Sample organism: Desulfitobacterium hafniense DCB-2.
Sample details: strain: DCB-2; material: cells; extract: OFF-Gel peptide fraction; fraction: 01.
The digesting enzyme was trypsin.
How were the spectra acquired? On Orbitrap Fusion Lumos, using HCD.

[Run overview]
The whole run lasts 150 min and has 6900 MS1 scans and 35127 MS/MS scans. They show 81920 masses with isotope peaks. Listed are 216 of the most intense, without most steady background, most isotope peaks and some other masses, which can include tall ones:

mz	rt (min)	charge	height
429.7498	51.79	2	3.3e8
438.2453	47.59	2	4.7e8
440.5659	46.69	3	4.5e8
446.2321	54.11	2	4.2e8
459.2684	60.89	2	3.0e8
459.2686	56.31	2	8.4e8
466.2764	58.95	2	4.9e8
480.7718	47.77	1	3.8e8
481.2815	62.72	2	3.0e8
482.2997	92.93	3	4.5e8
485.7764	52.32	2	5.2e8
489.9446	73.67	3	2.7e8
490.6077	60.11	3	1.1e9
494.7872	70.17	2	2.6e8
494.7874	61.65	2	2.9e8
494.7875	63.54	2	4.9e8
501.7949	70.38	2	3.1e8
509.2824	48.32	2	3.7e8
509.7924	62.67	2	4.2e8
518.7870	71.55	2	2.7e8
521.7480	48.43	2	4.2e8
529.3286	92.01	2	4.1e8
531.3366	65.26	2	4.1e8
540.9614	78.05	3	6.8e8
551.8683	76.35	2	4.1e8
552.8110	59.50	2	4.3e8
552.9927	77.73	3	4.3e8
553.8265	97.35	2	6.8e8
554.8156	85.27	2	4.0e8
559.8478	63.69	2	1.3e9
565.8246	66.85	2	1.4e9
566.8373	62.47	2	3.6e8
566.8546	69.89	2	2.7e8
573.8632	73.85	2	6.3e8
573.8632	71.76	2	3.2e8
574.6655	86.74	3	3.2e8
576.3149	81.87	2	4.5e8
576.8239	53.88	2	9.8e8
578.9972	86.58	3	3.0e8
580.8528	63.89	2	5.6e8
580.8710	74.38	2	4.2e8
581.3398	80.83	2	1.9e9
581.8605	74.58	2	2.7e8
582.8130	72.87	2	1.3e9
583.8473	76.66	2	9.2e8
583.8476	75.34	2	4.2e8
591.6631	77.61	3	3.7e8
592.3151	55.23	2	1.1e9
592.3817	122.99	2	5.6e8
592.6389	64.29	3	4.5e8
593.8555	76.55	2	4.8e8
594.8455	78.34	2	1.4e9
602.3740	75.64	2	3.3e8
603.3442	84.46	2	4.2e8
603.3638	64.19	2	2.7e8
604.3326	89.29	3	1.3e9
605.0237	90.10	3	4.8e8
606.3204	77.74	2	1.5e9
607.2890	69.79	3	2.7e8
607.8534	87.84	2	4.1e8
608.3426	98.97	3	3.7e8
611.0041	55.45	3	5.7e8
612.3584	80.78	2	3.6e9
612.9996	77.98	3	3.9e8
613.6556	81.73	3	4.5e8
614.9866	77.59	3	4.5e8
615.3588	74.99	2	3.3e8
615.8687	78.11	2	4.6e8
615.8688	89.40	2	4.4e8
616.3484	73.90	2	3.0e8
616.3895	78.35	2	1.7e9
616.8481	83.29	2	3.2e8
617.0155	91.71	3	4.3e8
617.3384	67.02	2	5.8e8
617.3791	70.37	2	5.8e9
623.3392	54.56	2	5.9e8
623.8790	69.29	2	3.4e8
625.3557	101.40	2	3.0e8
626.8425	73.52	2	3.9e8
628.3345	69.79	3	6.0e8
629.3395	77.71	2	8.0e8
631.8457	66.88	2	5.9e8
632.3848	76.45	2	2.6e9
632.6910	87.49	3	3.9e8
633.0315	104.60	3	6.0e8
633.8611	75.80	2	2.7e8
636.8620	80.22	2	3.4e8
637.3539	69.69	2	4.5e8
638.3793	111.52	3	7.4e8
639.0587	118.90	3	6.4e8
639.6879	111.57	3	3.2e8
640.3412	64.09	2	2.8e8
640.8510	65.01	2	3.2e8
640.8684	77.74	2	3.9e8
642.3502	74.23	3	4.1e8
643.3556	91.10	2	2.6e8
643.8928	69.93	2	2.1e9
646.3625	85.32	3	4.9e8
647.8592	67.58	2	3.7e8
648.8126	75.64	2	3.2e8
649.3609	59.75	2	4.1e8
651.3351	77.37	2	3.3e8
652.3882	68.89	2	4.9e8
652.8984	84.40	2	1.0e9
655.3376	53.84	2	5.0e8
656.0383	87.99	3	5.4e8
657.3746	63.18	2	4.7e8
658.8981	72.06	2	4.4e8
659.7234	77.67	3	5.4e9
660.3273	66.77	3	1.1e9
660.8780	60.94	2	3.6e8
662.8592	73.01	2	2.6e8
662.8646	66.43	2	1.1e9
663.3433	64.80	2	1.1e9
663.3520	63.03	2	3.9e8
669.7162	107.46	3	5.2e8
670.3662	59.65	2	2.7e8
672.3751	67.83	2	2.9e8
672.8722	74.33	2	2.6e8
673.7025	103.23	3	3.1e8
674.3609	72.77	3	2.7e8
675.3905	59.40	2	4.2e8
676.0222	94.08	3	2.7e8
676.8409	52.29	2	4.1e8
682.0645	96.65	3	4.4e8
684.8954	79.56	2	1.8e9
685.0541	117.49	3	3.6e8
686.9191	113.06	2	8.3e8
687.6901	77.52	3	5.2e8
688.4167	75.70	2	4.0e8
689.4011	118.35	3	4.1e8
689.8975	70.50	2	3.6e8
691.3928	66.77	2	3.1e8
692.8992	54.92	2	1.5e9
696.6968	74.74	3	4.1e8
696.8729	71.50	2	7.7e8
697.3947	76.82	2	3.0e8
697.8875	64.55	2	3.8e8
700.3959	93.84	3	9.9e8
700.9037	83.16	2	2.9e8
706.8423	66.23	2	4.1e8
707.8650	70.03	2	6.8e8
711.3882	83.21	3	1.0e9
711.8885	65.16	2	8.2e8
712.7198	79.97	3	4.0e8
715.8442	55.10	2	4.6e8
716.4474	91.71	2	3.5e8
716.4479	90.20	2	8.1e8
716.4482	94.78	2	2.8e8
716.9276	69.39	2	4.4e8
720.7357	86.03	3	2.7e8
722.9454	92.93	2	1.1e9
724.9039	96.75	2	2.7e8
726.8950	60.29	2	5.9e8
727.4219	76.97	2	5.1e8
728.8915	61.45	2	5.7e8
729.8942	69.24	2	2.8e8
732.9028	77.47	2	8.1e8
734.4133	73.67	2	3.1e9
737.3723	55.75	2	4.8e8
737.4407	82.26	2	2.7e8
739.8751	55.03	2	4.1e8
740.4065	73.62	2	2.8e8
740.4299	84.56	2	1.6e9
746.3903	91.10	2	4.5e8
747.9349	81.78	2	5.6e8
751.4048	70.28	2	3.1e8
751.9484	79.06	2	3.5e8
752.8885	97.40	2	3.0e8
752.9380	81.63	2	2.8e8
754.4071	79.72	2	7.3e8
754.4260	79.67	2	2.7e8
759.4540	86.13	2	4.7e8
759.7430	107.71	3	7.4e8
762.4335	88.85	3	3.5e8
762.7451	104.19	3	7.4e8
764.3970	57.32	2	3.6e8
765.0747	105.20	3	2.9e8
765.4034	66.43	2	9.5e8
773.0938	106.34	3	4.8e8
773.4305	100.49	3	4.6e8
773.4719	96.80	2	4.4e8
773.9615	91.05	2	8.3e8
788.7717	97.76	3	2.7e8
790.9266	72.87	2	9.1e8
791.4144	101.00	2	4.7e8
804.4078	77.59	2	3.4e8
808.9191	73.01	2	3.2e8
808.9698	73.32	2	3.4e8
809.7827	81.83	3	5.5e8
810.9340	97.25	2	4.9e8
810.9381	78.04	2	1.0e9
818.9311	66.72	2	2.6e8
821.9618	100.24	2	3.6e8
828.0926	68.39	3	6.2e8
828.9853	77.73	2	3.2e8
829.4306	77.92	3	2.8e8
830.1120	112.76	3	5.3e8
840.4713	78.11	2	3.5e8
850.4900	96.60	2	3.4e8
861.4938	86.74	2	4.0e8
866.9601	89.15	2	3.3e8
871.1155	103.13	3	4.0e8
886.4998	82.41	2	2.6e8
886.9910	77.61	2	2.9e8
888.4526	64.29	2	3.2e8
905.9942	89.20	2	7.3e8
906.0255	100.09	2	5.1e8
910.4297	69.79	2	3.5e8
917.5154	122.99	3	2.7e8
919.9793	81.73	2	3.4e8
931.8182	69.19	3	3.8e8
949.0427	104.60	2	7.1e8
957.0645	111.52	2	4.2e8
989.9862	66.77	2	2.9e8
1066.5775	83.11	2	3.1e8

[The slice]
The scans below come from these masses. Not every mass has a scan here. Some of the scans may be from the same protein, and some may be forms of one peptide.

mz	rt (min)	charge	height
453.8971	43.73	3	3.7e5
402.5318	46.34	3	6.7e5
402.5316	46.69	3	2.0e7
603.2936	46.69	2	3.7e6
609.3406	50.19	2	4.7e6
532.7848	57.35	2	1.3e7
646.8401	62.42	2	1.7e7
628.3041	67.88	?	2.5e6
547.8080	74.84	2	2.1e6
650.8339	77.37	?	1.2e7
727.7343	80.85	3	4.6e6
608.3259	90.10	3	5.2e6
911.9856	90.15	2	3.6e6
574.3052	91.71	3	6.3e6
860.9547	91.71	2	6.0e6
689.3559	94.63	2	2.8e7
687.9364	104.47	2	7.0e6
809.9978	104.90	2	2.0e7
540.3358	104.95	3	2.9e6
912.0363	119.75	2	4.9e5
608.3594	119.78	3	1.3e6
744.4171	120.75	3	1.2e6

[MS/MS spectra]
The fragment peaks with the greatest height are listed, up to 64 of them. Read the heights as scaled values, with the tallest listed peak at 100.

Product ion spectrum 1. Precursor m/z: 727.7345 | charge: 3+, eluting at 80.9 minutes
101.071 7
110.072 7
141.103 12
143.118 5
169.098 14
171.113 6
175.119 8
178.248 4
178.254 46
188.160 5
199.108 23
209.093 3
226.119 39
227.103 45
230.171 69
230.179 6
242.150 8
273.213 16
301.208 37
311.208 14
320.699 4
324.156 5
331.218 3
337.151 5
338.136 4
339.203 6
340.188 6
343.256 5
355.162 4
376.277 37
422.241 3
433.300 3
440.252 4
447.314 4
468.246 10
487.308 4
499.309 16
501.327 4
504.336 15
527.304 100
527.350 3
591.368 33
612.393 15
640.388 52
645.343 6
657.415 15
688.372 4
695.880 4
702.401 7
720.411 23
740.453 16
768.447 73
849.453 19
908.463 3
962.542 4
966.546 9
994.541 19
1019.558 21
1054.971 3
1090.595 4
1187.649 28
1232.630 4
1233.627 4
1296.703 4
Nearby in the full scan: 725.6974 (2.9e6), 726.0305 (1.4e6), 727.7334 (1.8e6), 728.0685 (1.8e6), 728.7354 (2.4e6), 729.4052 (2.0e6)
Peptide call: [TMT6plex]-APELQPEPAGLEESQK[TMT6plex] (99%)
From: DNA helicase RecQ (Dhaf_2928, B8FYM8)
Labelled peaks: 527.30 -> b3+, 768.45 -> b5+, 230.17 -> intact tag, 640.39 -> b4+, 227.10 -> internal PE, 226.12 -> internal QP, 376.28 -> y1+, 301.21 -> b1+, 591.37 -> y3+, 1187.65 -> y9+, 720.41 -> y4+, 199.11 -> internal PE-CO, 1019.56 -> y7+, 994.54 -> b7+, 849.45 -> y5+, 273.21 -> a1+, 740.45 -> a5+, 499.31 -> a3+, 504.34 -> y2+, 612.39 -> a4+, 169.10 -> internal PA, 141.10 -> internal PA-CO, 468.25 -> internal PELQ, 966.55 -> a7+, 242.15 -> internal LQ, 101.07 -> Q immonium, 702.40 -> y4-H2O+, 340.19 -> internal PEL, 339.20 -> internal LQP, 171.11 -> internal GL, 324.16 -> internal PEP, 143.12 -> internal GL-CO, 337.15 -> internal QPE-H2O, 962.54 -> y6+, 487.31 -> y2-NH3+, 1090.60 -> y8+, 355.16 -> internal QPE, 209.09 -> internal PE-H2O

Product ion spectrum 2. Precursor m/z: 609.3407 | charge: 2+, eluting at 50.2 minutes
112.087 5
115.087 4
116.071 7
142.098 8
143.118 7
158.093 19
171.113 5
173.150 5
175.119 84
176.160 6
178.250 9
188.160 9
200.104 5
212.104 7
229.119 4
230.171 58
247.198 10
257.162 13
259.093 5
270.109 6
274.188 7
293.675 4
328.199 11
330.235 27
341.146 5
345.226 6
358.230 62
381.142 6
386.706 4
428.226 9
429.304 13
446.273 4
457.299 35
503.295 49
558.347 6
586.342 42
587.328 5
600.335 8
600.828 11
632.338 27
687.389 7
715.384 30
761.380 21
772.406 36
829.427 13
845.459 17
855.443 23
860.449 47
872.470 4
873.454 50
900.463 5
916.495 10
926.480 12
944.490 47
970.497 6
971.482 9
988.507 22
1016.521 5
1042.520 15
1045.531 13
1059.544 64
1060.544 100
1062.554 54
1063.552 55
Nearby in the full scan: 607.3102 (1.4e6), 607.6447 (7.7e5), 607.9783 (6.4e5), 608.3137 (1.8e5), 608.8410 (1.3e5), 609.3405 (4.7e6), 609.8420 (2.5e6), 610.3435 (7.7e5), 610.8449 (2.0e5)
Peptide call: [TMT6plex]-QVEEGTAVR (99%)
From: Transcriptional repressor NrdR (nrdR, B8G0R5)
Labelled peaks: 175.12 -> y1+, 358.23 -> b1+, 230.17 -> intact tag, 873.45 -> b6+, 503.30 -> y5+, 860.45 -> y8+, 944.49 -> b7+, 586.34 -> b3+, 772.41 -> b5+, 457.30 -> b2+, 715.38 -> b4+, 330.24 -> a1+, 632.34 -> y6+, 855.44 -> b6-H2O+, 761.38 -> y7+, 158.09 -> y1-NH3+, 845.46 -> a6+, 257.16 -> y2-NH3+, 429.30 -> a2+, 926.48 -> b7-H2O+, 600.83 -> precursor-NH3++, 328.20 -> y3-NH3+, 916.50 -> a7+, 600.34 -> precursor-H2O++, 687.39 -> a4+, 143.12 -> internal AV-CO, 274.19 -> y2+, 558.35 -> a3+, 345.23 -> y3+, 171.11 -> internal AV, 112.09 -> R-NH3 immonium, 259.09 -> internal EE, 229.12 -> internal VE, 446.27 -> y4+

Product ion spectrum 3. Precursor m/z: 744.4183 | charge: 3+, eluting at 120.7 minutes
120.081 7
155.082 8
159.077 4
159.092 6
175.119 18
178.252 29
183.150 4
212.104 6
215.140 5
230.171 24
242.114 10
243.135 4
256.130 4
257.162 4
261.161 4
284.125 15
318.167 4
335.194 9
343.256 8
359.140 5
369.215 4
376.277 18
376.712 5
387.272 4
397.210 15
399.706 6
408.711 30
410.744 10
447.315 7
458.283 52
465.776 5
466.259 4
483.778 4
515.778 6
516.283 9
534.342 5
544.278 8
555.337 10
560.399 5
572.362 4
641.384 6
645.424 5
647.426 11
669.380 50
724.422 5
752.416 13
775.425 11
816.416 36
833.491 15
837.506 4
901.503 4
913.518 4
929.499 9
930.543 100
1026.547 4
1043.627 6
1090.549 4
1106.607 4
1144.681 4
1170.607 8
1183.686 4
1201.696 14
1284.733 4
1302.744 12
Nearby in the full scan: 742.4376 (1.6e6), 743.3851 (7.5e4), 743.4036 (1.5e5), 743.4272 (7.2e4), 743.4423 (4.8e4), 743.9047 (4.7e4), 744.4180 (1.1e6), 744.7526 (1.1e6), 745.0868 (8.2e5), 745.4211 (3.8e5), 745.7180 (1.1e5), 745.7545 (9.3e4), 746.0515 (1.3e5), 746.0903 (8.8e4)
Peptide call: [TMT6plex]-IDPNM[Oxidation]ITGTLPGELFIVR (99%)
From: Carbonic anhydrase (Dhaf_2660, B8FW74)
Labelled peaks: 930.54 -> y8+, 458.28 -> b2+, 669.38 -> b4+, 816.42 -> b5+, 230.17 -> intact tag, 175.12 -> y1+, 284.13 -> internal PGE, 833.49 -> y7+, 397.21 -> internal LPGE, 1201.70 -> y11+, 752.42 -> b5-CH4SO+, 1302.74 -> y12+, 647.43 -> y5+, 555.34 -> b3+, 929.50 -> b6+, 544.28 -> internal PGELF, 1170.61 -> b9-H2O+, 343.26 -> b1+, 155.08 -> internal PG, 120.08 -> F immonium, 641.38 -> a4+, 212.10 -> internal PN, 1043.63 -> y9+, 215.14 -> internal IT, 359.14 -> internal PNM[Oxidation], 534.34 -> y4+, 465.78 -> y8++, 1284.73 -> y12-H2O+, 261.16 -> internal LF, 159.08 -> internal TG, 913.52 -> y8-NH3+, 369.22 -> internal GTLP, 243.14 -> internal EL, 1144.68 -> y10+, 387.27 -> y3+, 901.50 -> a6+, 257.16 -> y2-NH3+, 1183.69 -> y11-H2O+

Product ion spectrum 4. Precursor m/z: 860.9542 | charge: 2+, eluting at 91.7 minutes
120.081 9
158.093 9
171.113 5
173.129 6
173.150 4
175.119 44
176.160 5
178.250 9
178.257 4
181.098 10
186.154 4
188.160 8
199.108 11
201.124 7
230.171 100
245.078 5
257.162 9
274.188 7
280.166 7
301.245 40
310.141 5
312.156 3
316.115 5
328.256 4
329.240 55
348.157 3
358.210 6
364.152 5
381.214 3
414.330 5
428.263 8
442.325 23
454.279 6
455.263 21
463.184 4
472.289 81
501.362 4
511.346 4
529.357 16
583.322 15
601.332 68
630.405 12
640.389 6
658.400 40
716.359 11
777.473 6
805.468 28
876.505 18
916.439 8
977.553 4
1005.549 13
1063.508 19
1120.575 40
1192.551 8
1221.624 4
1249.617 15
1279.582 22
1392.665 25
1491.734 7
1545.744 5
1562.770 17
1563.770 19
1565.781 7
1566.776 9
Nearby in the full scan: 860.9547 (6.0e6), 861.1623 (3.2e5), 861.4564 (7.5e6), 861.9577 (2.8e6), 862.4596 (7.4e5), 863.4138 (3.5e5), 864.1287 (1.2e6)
Peptide call: [TMT6plex]-VLSEFAEDEPTVR (99%)
From: Carbonic anhydrase (Dhaf_2660, B8FW74)
Labelled peaks: 230.17 -> intact tag, 472.29 -> y4+, 601.33 -> y5+, 329.24 -> b1+, 175.12 -> y1+, 301.25 -> a1+, 1120.58 -> b8+, 658.40 -> b4+, 805.47 -> b5+, 1392.67 -> y12+, 442.33 -> b2+, 1279.58 -> y11+, 455.26 -> y4-NH3+, 1063.51 -> y9+, 876.51 -> b6+, 529.36 -> b3+, 1249.62 -> b9+, 583.32 -> y5-H2O+, 1005.55 -> b7+, 630.41 -> a4+, 716.36 -> y6+, 199.11 -> internal PT, 181.10 -> internal PT-H2O, 158.09 -> y1-NH3+, 257.16 -> y2-NH3+, 120.08 -> F immonium, 1192.55 -> y10+, 916.44 -> y8+, 201.12 -> internal LS, 274.19 -> y2+, 358.21 -> y3-NH3+, 454.28 -> y4-H2O+, 173.13 -> internal LS-CO, 777.47 -> a5+, 640.39 -> b4-H2O+, 245.08 -> internal ED, 171.11 -> internal PT-CO, 414.33 -> a2+, 364.15 -> internal SEF, 316.12 -> internal AED, 1221.62 -> a9+, 463.18 -> internal FAED, 501.36 -> a3+, 977.55 -> a7+, 511.35 -> b3-H2O+, 348.16 -> internal EFA

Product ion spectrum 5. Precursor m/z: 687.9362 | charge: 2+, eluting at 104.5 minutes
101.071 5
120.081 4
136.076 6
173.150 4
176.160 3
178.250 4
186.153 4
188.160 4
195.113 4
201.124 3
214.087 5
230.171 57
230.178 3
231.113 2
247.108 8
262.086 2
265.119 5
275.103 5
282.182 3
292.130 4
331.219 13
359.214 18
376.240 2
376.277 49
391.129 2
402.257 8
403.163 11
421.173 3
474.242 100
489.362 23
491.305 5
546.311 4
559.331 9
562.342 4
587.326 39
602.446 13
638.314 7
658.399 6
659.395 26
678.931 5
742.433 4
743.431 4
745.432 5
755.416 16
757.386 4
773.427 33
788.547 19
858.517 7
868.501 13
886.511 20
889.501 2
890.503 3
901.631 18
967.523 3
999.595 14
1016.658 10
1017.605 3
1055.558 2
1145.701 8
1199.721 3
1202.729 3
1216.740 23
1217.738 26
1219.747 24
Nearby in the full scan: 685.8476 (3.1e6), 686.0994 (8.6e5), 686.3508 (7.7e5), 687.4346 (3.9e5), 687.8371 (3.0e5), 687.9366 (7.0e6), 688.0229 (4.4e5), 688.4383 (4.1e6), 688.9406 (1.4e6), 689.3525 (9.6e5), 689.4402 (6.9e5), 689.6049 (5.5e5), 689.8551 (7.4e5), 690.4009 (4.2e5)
Peptide call: [TMT6plex]-EDIVSLLK[TMT6plex] (99%)
From: DNA helicase RecQ (Dhaf_2928, B8FYM8)
Labelled peaks: 474.24 -> b2+, 230.17 -> intact tag, 376.28 -> y1+, 587.33 -> b3+, 773.43 -> b5+, 489.36 -> y2+, 886.51 -> b6+, 788.55 -> y5+, 359.21 -> b1+, 901.63 -> y6+, 755.42 -> b5-H2O+, 999.60 -> b7+, 868.50 -> b6-H2O+, 331.22 -> a1+, 602.45 -> y3+, 1016.66 -> y7+, 559.33 -> a3+, 858.52 -> a6+, 678.93 -> precursor-H2O++, 745.43 -> a5+, 201.12 -> internal SL

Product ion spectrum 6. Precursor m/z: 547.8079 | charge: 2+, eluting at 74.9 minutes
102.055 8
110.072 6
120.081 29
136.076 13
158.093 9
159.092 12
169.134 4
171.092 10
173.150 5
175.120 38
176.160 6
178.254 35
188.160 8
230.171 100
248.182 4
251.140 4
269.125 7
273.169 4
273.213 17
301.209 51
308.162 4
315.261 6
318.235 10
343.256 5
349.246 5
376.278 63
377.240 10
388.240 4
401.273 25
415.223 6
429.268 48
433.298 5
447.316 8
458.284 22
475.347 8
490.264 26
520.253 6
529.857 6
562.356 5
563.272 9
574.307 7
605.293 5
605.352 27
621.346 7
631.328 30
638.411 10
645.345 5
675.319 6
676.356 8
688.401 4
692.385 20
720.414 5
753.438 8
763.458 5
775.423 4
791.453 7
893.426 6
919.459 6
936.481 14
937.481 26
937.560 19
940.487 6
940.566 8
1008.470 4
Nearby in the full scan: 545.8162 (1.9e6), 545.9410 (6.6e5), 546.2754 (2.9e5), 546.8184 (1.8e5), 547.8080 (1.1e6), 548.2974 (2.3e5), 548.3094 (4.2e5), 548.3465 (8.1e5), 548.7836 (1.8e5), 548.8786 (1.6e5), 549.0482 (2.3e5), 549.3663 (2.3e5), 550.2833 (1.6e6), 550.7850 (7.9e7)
Peptide call: [TMT6plex]-FIDSVER (99%)
From: Amino acid permease (Dhaf_4627, B8FXM7)
Labelled peaks: 230.17 -> intact tag, 175.12 -> y1+, 120.08 -> F immonium, 605.35 -> b3+, 490.26 -> y4+, 692.39 -> b4+, 377.24 -> b1+, 158.09 -> y1-NH3+, 102.06 -> E immonium, 791.45 -> b5+, 349.25 -> a1+, 763.46 -> a5+, 605.29 -> y5+

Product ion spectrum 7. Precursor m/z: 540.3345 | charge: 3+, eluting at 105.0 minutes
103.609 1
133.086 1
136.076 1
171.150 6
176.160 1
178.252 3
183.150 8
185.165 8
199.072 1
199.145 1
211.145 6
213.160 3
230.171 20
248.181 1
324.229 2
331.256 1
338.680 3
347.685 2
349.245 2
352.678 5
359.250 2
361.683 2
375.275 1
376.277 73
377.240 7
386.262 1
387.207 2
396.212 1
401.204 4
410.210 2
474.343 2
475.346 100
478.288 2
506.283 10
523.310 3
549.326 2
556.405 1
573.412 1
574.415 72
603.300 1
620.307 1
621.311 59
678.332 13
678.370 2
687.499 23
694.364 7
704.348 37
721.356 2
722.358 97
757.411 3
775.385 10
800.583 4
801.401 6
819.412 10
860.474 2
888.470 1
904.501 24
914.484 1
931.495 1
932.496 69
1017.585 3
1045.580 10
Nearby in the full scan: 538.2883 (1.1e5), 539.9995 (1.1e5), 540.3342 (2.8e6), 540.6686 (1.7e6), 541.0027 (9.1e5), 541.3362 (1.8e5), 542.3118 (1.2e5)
Peptide call: [TMT6plex]-FEDTPLIVVK[TMT6plex] (99%)
From: Transcriptional repressor NrdR (nrdR, B8G0R5)
Labelled peaks: 475.35 -> y2+, 722.36 -> b4+, 376.28 -> y1+, 574.42 -> y3+, 932.50 -> b6+, 621.31 -> b3+, 704.35 -> b4-H2O+, 904.50 -> a6+, 687.50 -> y4+, 230.17 -> intact tag, 1045.58 -> b7+, 506.28 -> b2+, 819.41 -> b5+, 183.15 -> internal PL-CO, 185.17 -> internal IV-CO, 694.36 -> a4+, 377.24 -> b1+, 171.15 -> internal VV-CO, 801.40 -> b5-H2O+, 211.15 -> internal PL, 800.58 -> y5+, 213.16 -> internal IV, 1017.59 -> a7+, 349.25 -> a1+, 478.29 -> a2+, 324.23 -> internal PLI, 359.25 -> y1-NH3+, 914.48 -> b6-H2O+, 603.30 -> b3-H2O+, 199.15 -> internal VV, 556.41 -> y3-H2O+

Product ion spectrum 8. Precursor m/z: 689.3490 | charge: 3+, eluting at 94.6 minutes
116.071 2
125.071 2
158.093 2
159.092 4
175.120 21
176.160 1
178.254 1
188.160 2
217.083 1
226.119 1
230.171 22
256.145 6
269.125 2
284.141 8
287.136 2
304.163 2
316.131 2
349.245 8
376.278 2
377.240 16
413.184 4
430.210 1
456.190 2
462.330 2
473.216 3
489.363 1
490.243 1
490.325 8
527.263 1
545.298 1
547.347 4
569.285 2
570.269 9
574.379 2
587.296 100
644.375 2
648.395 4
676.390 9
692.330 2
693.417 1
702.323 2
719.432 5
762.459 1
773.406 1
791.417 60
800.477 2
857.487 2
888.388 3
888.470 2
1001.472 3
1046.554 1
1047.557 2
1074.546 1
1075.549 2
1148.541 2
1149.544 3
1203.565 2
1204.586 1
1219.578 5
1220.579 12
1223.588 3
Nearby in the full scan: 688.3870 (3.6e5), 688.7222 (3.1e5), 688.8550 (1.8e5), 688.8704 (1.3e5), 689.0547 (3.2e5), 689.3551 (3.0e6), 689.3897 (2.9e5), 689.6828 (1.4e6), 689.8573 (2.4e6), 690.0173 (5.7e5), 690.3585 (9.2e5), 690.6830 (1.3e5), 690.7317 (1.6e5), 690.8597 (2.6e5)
Peptide call: [TMT6plex]-EWM[Oxidation]M[Oxidation]EQINVVEQLR (90%)
From: Carbonic anhydrase (Dhaf_2660, B8FW74)
Labelled peaks: 230.17 -> intact tag, 175.12 -> y1+, 159.09 -> W immonium, 158.09 -> y1-NH3+, 857.49 -> y7+, 644.38 -> y5+, 692.33 -> b3+, 545.30 -> b2+
Likely interfering peptide: [TMT6plex]-FLGEDPWER/2 at m/z 689.36, with 304.16 -> y2+, 490.24 -> y3+, 490.33 -> b2+, 547.35 -> b3+, 587.30 -> y4+, 676.39 -> b4+, 702.32 -> y5+, 791.42 -> b5+, 888.39 -> y7+, 888.47 -> b6+, 1001.47 -> y8+, 1074.55 -> b7+

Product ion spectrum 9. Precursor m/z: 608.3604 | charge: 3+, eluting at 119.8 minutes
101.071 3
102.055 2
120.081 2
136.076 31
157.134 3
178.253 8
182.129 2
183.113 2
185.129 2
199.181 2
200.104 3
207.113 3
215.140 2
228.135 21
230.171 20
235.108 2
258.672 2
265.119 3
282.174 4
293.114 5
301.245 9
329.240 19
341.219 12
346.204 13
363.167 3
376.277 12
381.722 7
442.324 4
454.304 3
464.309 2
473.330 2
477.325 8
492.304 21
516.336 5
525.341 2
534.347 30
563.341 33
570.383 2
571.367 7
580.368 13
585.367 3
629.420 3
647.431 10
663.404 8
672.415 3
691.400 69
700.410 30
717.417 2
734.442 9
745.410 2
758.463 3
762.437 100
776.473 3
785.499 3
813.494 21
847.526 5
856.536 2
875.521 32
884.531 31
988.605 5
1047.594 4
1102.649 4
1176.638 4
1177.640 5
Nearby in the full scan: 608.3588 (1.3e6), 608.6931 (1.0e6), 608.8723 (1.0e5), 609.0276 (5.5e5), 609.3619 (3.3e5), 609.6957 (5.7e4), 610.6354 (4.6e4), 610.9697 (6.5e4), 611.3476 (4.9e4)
Peptide call: [TMT6plex]-VIEELAYELGTK[TMT6plex] (99%)
From: Molybdopterin oxidoreductase (Dhaf_3153, B8G1C3)
Labelled peaks: 136.08 -> Y immonium, 884.53 -> b6+, 700.41 -> b4+, 534.35 -> y3+, 813.49 -> b5+, 230.17 -> intact tag, 329.24 -> b1+, 376.28 -> y1+, 647.43 -> y4+, 301.25 -> a1+, 477.33 -> y2+, 571.37 -> b3+, 516.34 -> y3-H2O+, 442.32 -> b2+, 1047.59 -> b7+, 1176.64 -> b8+, 672.42 -> a4+, 785.50 -> a5+, 758.46 -> y5-H2O+, 629.42 -> y4-H2O+, 776.47 -> y5+, 102.06 -> E immonium, 258.67 -> y3-H2O++, 856.54 -> a6+

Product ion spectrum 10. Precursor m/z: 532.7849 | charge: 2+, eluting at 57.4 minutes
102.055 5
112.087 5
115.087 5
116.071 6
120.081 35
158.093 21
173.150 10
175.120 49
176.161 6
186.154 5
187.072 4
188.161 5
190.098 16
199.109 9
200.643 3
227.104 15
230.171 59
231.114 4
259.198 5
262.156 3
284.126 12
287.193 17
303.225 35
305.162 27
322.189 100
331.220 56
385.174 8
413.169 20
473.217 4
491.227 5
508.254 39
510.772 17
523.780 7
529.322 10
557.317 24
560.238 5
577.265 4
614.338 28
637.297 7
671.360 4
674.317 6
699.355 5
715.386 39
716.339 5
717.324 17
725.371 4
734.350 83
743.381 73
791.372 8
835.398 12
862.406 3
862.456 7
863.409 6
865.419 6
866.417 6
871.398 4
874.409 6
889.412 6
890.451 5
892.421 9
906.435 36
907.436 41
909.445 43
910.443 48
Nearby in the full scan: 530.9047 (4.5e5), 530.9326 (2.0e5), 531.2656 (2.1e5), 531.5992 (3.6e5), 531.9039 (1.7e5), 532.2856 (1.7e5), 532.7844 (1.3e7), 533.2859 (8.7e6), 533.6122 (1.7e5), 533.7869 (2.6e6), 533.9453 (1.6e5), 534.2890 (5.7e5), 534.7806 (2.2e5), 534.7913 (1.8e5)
Peptide call: [TMT6plex]-TPEGEFR (99%)
From: Putative septation protein SpoVG (spoVG, B8FY54)
Labelled peaks: 322.19 -> y2+, 734.35 -> y6+, 743.38 -> b5+, 230.17 -> intact tag, 331.22 -> b1+, 175.12 -> y1+, 715.39 -> a5+, 508.25 -> y4+, 120.08 -> F immonium, 303.23 -> a1+, 614.34 -> b4+, 305.16 -> y2-NH3+, 557.32 -> b3+, 158.09 -> y1-NH3+, 413.17 -> internal PEGE, 717.32 -> y6-NH3+, 227.10 -> internal PE, 284.13 -> internal PEG, 529.32 -> a3+, 199.11 -> internal PE-CO, 523.78 -> precursor-H2O++, 637.30 -> y5+, 862.46 -> a6+, 491.23 -> y4-NH3+, 102.06 -> E immonium, 560.24 -> internal PEGEF, 890.45 -> b6+, 112.09 -> R-NH3 immonium, 716.34 -> y6-H2O+, 725.37 -> b5-H2O+, 187.07 -> internal EG

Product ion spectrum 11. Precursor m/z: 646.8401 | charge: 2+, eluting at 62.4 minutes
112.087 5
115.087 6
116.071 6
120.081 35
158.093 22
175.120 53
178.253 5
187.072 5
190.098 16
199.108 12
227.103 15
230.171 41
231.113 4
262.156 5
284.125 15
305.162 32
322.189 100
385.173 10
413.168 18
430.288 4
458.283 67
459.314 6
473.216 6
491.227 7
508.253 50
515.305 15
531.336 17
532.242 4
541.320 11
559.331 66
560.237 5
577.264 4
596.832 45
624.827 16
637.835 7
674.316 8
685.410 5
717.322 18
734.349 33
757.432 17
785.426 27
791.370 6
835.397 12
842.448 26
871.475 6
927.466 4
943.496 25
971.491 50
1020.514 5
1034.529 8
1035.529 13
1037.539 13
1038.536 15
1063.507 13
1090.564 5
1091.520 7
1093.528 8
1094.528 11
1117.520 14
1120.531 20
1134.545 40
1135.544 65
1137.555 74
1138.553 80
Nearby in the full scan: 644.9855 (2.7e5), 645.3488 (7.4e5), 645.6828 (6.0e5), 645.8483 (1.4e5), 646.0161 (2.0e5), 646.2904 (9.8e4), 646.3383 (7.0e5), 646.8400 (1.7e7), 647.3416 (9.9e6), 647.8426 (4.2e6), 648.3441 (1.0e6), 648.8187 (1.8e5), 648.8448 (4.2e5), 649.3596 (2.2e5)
Relative to scan 10, this peptide measures about 228.11 Da heavier. The peaks in common include that scan's y1+, y2+, y4+ and y6+. Shifted by that mass: scan 10's b1+ to 559.33 (b2+ here), b3+ to 785.43 (b4+ here), b4+ to 842.45 (b5+ here), b5+ to 971.49 (b6+ here).
Peptide call: [TMT6plex]-K[Succinyl]TPEGEFR (90%)
From: Putative septation protein SpoVG (spoVG, B8FY54)
Labelled peaks: 322.19 -> y2+, 458.28 -> b1+, 559.33 -> b2+, 175.12 -> y1+, 508.25 -> y4+, 971.49 -> b6+, 230.17 -> intact tag, 120.08 -> F immonium, 734.35 -> y6+, 305.16 -> y2-NH3+, 785.43 -> b4+, 842.45 -> b5+, 943.50 -> a6+, 158.09 -> y1-NH3+, 413.17 -> internal PEGE, 717.32 -> y6-NH3+, 757.43 -> a4+, 531.34 -> a2+, 227.10 -> internal PE, 284.13 -> internal PEG, 835.40 -> y7+, 199.11 -> internal TP, 541.32 -> b2-H2O+, 385.17 -> internal TPEG, 491.23 -> y4-NH3+, 637.84 -> precursor-H2O++, 112.09 -> R-NH3 immonium, 560.24 -> internal PEGEF, 187.07 -> internal EG, 430.29 -> a1+

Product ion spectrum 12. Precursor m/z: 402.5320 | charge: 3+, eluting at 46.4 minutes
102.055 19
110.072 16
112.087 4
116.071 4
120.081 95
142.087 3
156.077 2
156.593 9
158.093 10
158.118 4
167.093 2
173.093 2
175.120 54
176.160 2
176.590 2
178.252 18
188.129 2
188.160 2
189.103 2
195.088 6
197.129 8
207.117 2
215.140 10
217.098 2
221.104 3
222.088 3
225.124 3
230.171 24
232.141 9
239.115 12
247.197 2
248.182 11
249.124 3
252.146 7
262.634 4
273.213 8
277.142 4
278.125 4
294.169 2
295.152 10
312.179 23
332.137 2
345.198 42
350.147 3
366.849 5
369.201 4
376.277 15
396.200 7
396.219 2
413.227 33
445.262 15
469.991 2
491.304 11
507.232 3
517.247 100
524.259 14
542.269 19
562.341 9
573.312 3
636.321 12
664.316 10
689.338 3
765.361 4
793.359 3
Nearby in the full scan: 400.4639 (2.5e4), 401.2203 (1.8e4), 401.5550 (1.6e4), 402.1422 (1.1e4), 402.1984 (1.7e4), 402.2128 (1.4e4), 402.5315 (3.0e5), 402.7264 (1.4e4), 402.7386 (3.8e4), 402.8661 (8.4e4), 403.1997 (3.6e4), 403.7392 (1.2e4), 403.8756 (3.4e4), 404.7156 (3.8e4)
Peptide call: [TMT6plex]-N[Deamidated]GDFETHR (99%)
From: Carbonic anhydrase (Dhaf_2660, B8FW74)
Labelled peaks: 517.25 -> b3+, 120.08 -> F immonium, 175.12 -> y1+, 345.20 -> b1+, 413.23 -> y3+, 230.17 -> intact tag, 312.18 -> y2+, 542.27 -> y4+, 102.06 -> E immonium, 110.07 -> H immonium, 524.26 -> y4-H2O+, 636.32 -> a4+, 239.12 -> internal TH, 664.32 -> b4+, 158.09 -> y1-NH3+, 295.15 -> y2-NH3+, 156.59 -> y2++, 396.20 -> y3-NH3+, 765.36 -> a5+, 262.63 -> y4-H2O++, 112.09 -> R-NH3 immonium, 793.36 -> b5+, 689.34 -> y5+, 221.10 -> internal TH-H2O, 507.23 -> b7-H2O++, 207.12 -> y3++, 294.17 -> y2-H2O+

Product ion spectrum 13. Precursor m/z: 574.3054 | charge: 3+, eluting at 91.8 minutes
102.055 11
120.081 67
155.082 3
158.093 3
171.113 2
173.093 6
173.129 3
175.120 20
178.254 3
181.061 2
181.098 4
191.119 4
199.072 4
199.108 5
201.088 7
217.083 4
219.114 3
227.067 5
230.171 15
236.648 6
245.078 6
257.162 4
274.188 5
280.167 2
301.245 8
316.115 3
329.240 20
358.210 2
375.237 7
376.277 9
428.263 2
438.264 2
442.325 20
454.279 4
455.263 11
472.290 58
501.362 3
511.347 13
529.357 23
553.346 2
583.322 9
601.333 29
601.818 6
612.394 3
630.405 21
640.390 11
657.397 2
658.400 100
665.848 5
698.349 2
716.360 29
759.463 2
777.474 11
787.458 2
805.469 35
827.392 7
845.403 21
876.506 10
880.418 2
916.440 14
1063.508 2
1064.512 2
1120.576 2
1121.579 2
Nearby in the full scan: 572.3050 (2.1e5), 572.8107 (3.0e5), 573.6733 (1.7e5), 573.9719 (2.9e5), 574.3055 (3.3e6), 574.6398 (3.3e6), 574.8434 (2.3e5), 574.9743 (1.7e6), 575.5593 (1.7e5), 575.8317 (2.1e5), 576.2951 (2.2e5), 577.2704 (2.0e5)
The same neutral mass as scan 4, at another charge and at about the same time. Recurring here: scan 4's b8+, y1+, y2+, y4+, y5+, y6+, y8+ and y9+.
Peptide call: [TMT6plex]-VLSEFAEDEPTVR (99%)
From: Carbonic anhydrase (Dhaf_2660, B8FW74)
Labelled peaks: 658.40 -> b4+, 120.08 -> F immonium, 472.29 -> y4+, 805.47 -> b5+, 716.36 -> y6+, 601.33 -> y5+, 529.36 -> b3+, 845.40 -> y7+, 630.41 -> a4+, 329.24 -> b1+, 175.12 -> y1+, 442.33 -> b2+, 230.17 -> intact tag, 916.44 -> y8+, 511.35 -> b3-H2O+, 777.47 -> a5+, 102.06 -> E immonium, 640.39 -> b4-H2O+, 455.26 -> y4-NH3+, 876.51 -> b6+, 583.32 -> y5-H2O+, 301.25 -> a1+, 201.09 -> internal AE, 375.24 -> y3+, 827.39 -> y7-H2O+, 173.09 -> internal AE-CO, 245.08 -> internal ED, 236.65 -> y4++, 227.07 -> internal ED-H2O, 274.19 -> y2+, 199.11 -> internal PT, 199.07 -> internal SE-H2O, 181.10 -> internal PT-H2O, 454.28 -> y4-H2O+, 191.12 -> internal FA-CO, 217.08 -> internal SE, 257.16 -> y2-NH3+, 316.12 -> internal AED, 219.11 -> internal FA, 158.09 -> y1-NH3+, 501.36 -> a3+, 171.11 -> internal PT-CO, 787.46 -> b5-H2O+, 1121.58 -> b8+ isotope, 1120.58 -> b8+, 358.21 -> y3-NH3+, 698.35 -> y6-H2O+, 1063.51 -> y9+

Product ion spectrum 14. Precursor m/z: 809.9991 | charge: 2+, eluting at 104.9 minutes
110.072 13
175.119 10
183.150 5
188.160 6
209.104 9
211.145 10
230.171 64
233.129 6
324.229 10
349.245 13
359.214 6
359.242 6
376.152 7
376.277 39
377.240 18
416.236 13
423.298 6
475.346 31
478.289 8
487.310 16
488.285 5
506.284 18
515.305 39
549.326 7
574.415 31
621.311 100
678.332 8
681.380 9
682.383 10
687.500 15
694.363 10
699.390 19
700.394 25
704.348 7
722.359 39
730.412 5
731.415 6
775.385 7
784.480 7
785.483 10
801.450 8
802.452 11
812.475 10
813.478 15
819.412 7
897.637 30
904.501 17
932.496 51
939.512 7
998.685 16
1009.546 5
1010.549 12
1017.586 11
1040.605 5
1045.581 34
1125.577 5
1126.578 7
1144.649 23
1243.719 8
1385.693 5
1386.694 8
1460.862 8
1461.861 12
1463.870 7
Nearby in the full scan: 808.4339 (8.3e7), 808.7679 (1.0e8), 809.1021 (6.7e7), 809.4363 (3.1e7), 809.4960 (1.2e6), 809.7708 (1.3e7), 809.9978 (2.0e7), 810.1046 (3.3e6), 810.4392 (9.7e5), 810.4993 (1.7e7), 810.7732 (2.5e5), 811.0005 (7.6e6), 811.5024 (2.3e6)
The same neutral mass as scan 7, at another charge and at about the same time. Recurring here: scan 7's b4+, b5+, b6+, b7+, y1+, y2+, y3+ and y4+.
Peptide call: [TMT6plex]-FEDTPLIVVK[TMT6plex] (99%)
From: Transcriptional repressor NrdR (nrdR, B8G0R5)
Labelled peaks: 621.31 -> b3+, 230.17 -> intact tag, 932.50 -> b6+, 376.28 -> y1+, 722.36 -> b4+, 1045.58 -> b7+, 475.35 -> y2+, 574.42 -> y3+, 897.64 -> y6+, 1144.65 -> b8+, 377.24 -> b1+, 506.28 -> b2+, 904.50 -> a6+, 998.69 -> y7+, 687.50 -> y4+, 349.25 -> a1+, 1017.59 -> a7+, 324.23 -> internal PLI, 211.15 -> internal PL, 694.36 -> a4+, 1243.72 -> b9+, 478.29 -> a2+, 704.35 -> b4-H2O+, 819.41 -> b5+, 423.30 -> internal PLIV, 183.15 -> internal PL-CO
Likely interfering peptide: [TMT6plex]-EGVPSIINPYDAHALEEAIR/3 at m/z 808.43, with 175.12 -> y1+, 359.24 -> y3+, 416.24 -> b2+, 488.29 -> y4+, 515.31 -> b3+, 699.39 -> b5+, 730.41 -> y6+, 801.45 -> y7+, 812.48 -> b6+, 1009.55 -> y9+

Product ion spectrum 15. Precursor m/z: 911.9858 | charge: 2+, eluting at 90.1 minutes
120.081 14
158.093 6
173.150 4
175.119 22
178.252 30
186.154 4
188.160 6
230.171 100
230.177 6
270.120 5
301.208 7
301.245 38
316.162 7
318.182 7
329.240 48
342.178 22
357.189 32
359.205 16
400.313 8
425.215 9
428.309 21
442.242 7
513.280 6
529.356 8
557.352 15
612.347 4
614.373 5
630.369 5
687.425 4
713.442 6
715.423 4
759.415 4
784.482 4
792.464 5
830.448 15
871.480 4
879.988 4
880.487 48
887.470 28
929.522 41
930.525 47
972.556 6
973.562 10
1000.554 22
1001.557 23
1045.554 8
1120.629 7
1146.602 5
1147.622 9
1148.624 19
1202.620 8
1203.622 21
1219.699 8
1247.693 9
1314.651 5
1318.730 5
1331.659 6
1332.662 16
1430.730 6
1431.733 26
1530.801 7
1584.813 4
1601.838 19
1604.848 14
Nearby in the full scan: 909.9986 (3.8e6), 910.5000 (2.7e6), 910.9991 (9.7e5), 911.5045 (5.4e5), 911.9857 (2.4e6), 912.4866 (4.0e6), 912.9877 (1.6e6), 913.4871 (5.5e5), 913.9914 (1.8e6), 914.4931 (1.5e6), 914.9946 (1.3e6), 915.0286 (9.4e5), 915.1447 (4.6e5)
Peptide call: [TMT6plex]-VVEGTN[Deamidated]GLFVAM[Oxidation]PSR (98%)
From: Putative septation protein SpoVG (spoVG, B8FY54)
Labelled peaks: 230.17 -> intact tag, 329.24 -> b1+, 930.53 -> y9-CH4SO+ isotope, 929.52 -> y9-CH4SO+, 301.25 -> a1+, 887.47 -> b7+, 1001.56 -> b8+ isotope, 342.18 -> y3-NH3+, 1000.55 -> b8+, 175.12 -> y1+, 428.31 -> b2+, 359.21 -> y3+, 830.45 -> b6+, 557.35 -> b3+, 120.08 -> F immonium, 1147.62 -> b9+, 1202.62 -> y12-CH4SO+, 529.36 -> a3+, 400.31 -> a2+, 318.18 -> internal GLF, 442.24 -> y4-CH4SO+, 158.09 -> y1-NH3+, 1331.66 -> y13-CH4SO+, 1430.73 -> y14-CH4SO+, 513.28 -> y5-CH4SO+, 972.56 -> a8+, 614.37 -> b4+, 879.99 -> precursor-CH4SO++, 759.42 -> y7-CH4SO+, 612.35 -> y6-CH4SO+, 715.42 -> b5+, 687.43 -> a5+

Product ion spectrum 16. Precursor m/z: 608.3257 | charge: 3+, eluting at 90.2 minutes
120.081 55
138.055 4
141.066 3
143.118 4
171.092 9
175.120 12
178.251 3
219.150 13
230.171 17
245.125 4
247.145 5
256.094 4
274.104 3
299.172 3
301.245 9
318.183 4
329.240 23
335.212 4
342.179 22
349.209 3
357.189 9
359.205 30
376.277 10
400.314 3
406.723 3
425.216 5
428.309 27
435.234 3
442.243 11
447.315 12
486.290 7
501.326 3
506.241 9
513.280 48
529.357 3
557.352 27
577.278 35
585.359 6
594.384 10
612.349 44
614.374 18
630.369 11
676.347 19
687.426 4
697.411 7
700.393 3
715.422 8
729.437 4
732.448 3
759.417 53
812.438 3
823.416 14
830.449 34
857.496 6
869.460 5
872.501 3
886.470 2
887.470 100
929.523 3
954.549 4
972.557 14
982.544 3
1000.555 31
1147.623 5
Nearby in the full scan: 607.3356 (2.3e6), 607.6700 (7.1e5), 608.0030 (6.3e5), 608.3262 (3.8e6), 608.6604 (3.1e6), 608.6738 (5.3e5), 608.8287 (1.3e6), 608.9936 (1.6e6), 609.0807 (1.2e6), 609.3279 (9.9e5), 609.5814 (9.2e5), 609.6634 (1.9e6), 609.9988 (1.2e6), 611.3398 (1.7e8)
The same neutral mass as scan 15, at another charge and at about the same time. Shared peaks include scan 15's b4+, b5+, b6+, b7+, b8+, b9+, y1+ and y3+.
Peptide call: [TMT6plex]-VVEGTN[Deamidated]GLFVAM[Oxidation]PSR (99%)
From: Putative septation protein SpoVG (spoVG, B8FY54)
Labelled peaks: 887.47 -> b7+, 120.08 -> F immonium, 759.42 -> y7-CH4SO+, 513.28 -> y5-CH4SO+, 612.35 -> y6-CH4SO+, 577.28 -> y5+, 830.45 -> b6+, 1000.56 -> b8+, 359.21 -> y3+, 428.31 -> b2+, 557.35 -> b3+, 329.24 -> b1+, 342.18 -> y3-NH3+, 676.35 -> y6+, 614.37 -> b4+, 230.17 -> intact tag, 823.42 -> y7+, 972.56 -> a8+, 219.15 -> internal FV-CO, 175.12 -> y1+, 442.24 -> y4-CH4SO+, 506.24 -> y4+, 301.25 -> a1+, 715.42 -> b5+, 697.41 -> b5-H2O+, 1147.62 -> b9+, 247.15 -> internal FV, 869.46 -> b7-H2O+, 318.18 -> internal GLF, 687.43 -> a5+, 245.13 -> y2-NH3+, 256.09 -> internal GTN[Deamidated]-H2O, 812.44 -> b6-H2O+, 929.52 -> y9-CH4SO+, 529.36 -> a3+, 982.54 -> b8-H2O+, 400.31 -> a2+, 872.50 -> y8-CH4SO+, 274.10 -> internal GTN[Deamidated]

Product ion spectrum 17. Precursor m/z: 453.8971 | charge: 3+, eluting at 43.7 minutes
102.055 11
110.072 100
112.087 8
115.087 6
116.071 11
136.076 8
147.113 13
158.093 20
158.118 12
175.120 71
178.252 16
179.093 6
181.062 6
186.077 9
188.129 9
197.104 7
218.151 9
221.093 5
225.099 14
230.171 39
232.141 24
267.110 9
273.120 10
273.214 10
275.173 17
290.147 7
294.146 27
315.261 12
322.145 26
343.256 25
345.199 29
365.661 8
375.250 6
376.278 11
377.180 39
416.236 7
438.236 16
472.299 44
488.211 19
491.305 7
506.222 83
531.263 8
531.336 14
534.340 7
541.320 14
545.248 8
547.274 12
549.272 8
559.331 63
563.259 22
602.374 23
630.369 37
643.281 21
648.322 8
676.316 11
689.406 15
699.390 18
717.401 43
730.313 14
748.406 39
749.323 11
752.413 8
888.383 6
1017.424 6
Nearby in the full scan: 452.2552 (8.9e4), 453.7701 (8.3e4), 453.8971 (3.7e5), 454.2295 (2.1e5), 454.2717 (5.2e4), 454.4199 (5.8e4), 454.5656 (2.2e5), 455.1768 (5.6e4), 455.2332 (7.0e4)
Peptide call: [TMT6plex]-LESASHESDR (99%)
From: histidine kinase (Dhaf_2285, B8FSV5)
Labelled peaks: 110.07 -> H immonium, 506.22 -> y4+, 175.12 -> y1+, 559.33 -> b3+, 472.30 -> b2+, 717.40 -> b5+, 377.18 -> y3+, 230.17 -> intact tag, 630.37 -> b4+, 322.15 -> y5++, 343.26 -> b1+, 602.37 -> a4+, 643.28 -> y5+, 158.09 -> y1-NH3+, 488.21 -> y4-H2O+, 699.39 -> b5-H2O+, 689.41 -> a5+, 541.32 -> b3-H2O+, 225.10 -> internal SH, 730.31 -> y6+, 531.34 -> a3+, 315.26 -> a1+, 102.06 -> E immonium, 273.12 -> y2-NH3+, 267.11 -> internal HE, 112.09 -> R-NH3 immonium, 365.66 -> y6++, 290.15 -> y2+, 197.10 -> internal SH-CO, 888.38 -> y8+, 1017.42 -> y9+

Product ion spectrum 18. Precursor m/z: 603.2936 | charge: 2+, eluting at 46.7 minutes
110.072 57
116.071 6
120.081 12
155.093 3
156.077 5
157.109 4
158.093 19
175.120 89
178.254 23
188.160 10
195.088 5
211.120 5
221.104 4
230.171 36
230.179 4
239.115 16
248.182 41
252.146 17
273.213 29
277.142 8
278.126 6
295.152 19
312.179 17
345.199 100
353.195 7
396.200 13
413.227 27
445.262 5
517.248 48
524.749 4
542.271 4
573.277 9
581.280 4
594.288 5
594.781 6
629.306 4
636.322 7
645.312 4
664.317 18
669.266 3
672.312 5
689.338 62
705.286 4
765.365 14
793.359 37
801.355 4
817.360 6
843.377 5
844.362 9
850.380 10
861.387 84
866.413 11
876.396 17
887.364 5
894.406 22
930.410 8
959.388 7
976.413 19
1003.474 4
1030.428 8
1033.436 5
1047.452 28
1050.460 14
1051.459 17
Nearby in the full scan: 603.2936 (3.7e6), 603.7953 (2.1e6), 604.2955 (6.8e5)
Same neutral mass as scan 12, at another charge and at about the same time. Shared peaks include that scan's b3+, b4+, b5+, y1+, y2+, y3+, y4+ and y5+.
Peptide call: [TMT6plex]-N[Deamidated]GDFETHR (99%)
From: Carbonic anhydrase (Dhaf_2660, B8FW74)
Labelled peaks: 345.20 -> b1+, 175.12 -> y1+, 861.39 -> y7+, 689.34 -> y5+, 110.07 -> H immonium, 517.25 -> b3+, 793.36 -> b5+, 230.17 -> intact tag, 413.23 -> y3+, 894.41 -> b6+, 158.09 -> y1-NH3+, 295.15 -> y2-NH3+, 664.32 -> b4+, 876.40 -> b6-H2O+, 312.18 -> y2+, 239.12 -> internal TH, 765.37 -> a5+, 396.20 -> y3-NH3+, 120.08 -> F immonium, 866.41 -> a6+, 844.36 -> y7-NH3+, 636.32 -> a4+, 594.78 -> precursor-NH3++, 843.38 -> y7-H2O+, 211.12 -> internal TH-CO, 672.31 -> y5-NH3+, 594.29 -> precursor-H2O++, 542.27 -> y4+, 157.11 -> y1-H2O+, 221.10 -> internal TH-H2O

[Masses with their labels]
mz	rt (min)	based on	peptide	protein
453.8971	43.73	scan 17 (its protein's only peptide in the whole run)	[TMT6plex]-LESASHESDR	histidine kinase (B8FSV5) (rests on one peptide)
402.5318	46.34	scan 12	[TMT6plex]-N[Deamidated]GDFETHR	Carbonic anhydrase (B8FW74)
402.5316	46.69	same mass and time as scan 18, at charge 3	[TMT6plex]-N[Deamidated]GDFETHR	Carbonic anhydrase (B8FW74)
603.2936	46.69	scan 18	[TMT6plex]-N[Deamidated]GDFETHR	Carbonic anhydrase (B8FW74)
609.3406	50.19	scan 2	[TMT6plex]-QVEEGTAVR	nrdR
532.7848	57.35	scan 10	[TMT6plex]-TPEGEFR	spoVG
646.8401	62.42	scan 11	[TMT6plex]-K[Succinyl]TPEGEFR	spoVG
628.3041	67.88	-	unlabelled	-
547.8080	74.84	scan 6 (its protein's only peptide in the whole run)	[TMT6plex]-FIDSVER	Amino acid permease (B8FXM7) (rests on one peptide)
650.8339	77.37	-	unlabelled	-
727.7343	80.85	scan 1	[TMT6plex]-APELQPEPAGLEESQK[TMT6plex]	DNA helicase RecQ (B8FYM8)
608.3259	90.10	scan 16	[TMT6plex]-VVEGTN[Deamidated]GLFVAM[Oxidation]PSR	spoVG
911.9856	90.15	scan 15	[TMT6plex]-VVEGTN[Deamidated]GLFVAM[Oxidation]PSR	spoVG
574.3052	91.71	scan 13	[TMT6plex]-VLSEFAEDEPTVR	Carbonic anhydrase (B8FW74)
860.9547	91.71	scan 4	[TMT6plex]-VLSEFAEDEPTVR	Carbonic anhydrase (B8FW74)
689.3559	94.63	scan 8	[TMT6plex]-EWM[Oxidation]M[Oxidation]EQINVVEQLR	Carbonic anhydrase (B8FW74)
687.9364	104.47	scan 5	[TMT6plex]-EDIVSLLK[TMT6plex]	DNA helicase RecQ (B8FYM8)
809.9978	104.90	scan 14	[TMT6plex]-FEDTPLIVVK[TMT6plex]	nrdR
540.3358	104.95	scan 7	[TMT6plex]-FEDTPLIVVK[TMT6plex]	nrdR
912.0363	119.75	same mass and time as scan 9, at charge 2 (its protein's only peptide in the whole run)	[TMT6plex]-VIEELAYELGTK[TMT6plex]	Molybdopterin oxidoreductase (B8G1C3) (rests on one peptide)
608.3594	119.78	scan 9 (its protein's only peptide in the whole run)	[TMT6plex]-VIEELAYELGTK[TMT6plex]	Molybdopterin oxidoreductase (B8G1C3) (rests on one peptide)
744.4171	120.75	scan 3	[TMT6plex]-IDPNM[Oxidation]ITGTLPGELFIVR	Carbonic anhydrase (B8FW74)

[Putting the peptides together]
- Scans 1 and 5: 2 peptides of DNA helicase RecQ (Dhaf_2928, B8FYM8). These scans cover residues 183-190 and 612-627 of its 728 residues.
- Scans 2, 7 and 14: 2 peptides of Transcriptional repressor NrdR (nrdR, B8G0R5). These scans cover residues 18-26 and 44-53 of its 154 residues.
- Scans 3, 4, 8, 12, 13 and 18: 4 peptides of Carbonic anhydrase (Dhaf_2660, B8FW74). These scans cover residues 15-22, 46-63 and 138-164 of its 213 residues.
- Scans 10, 11, 15 and 16: 3 peptides of Putative septation protein SpoVG (spoVG, B8FY54). These scans cover residues 36-58 of its 84 residues.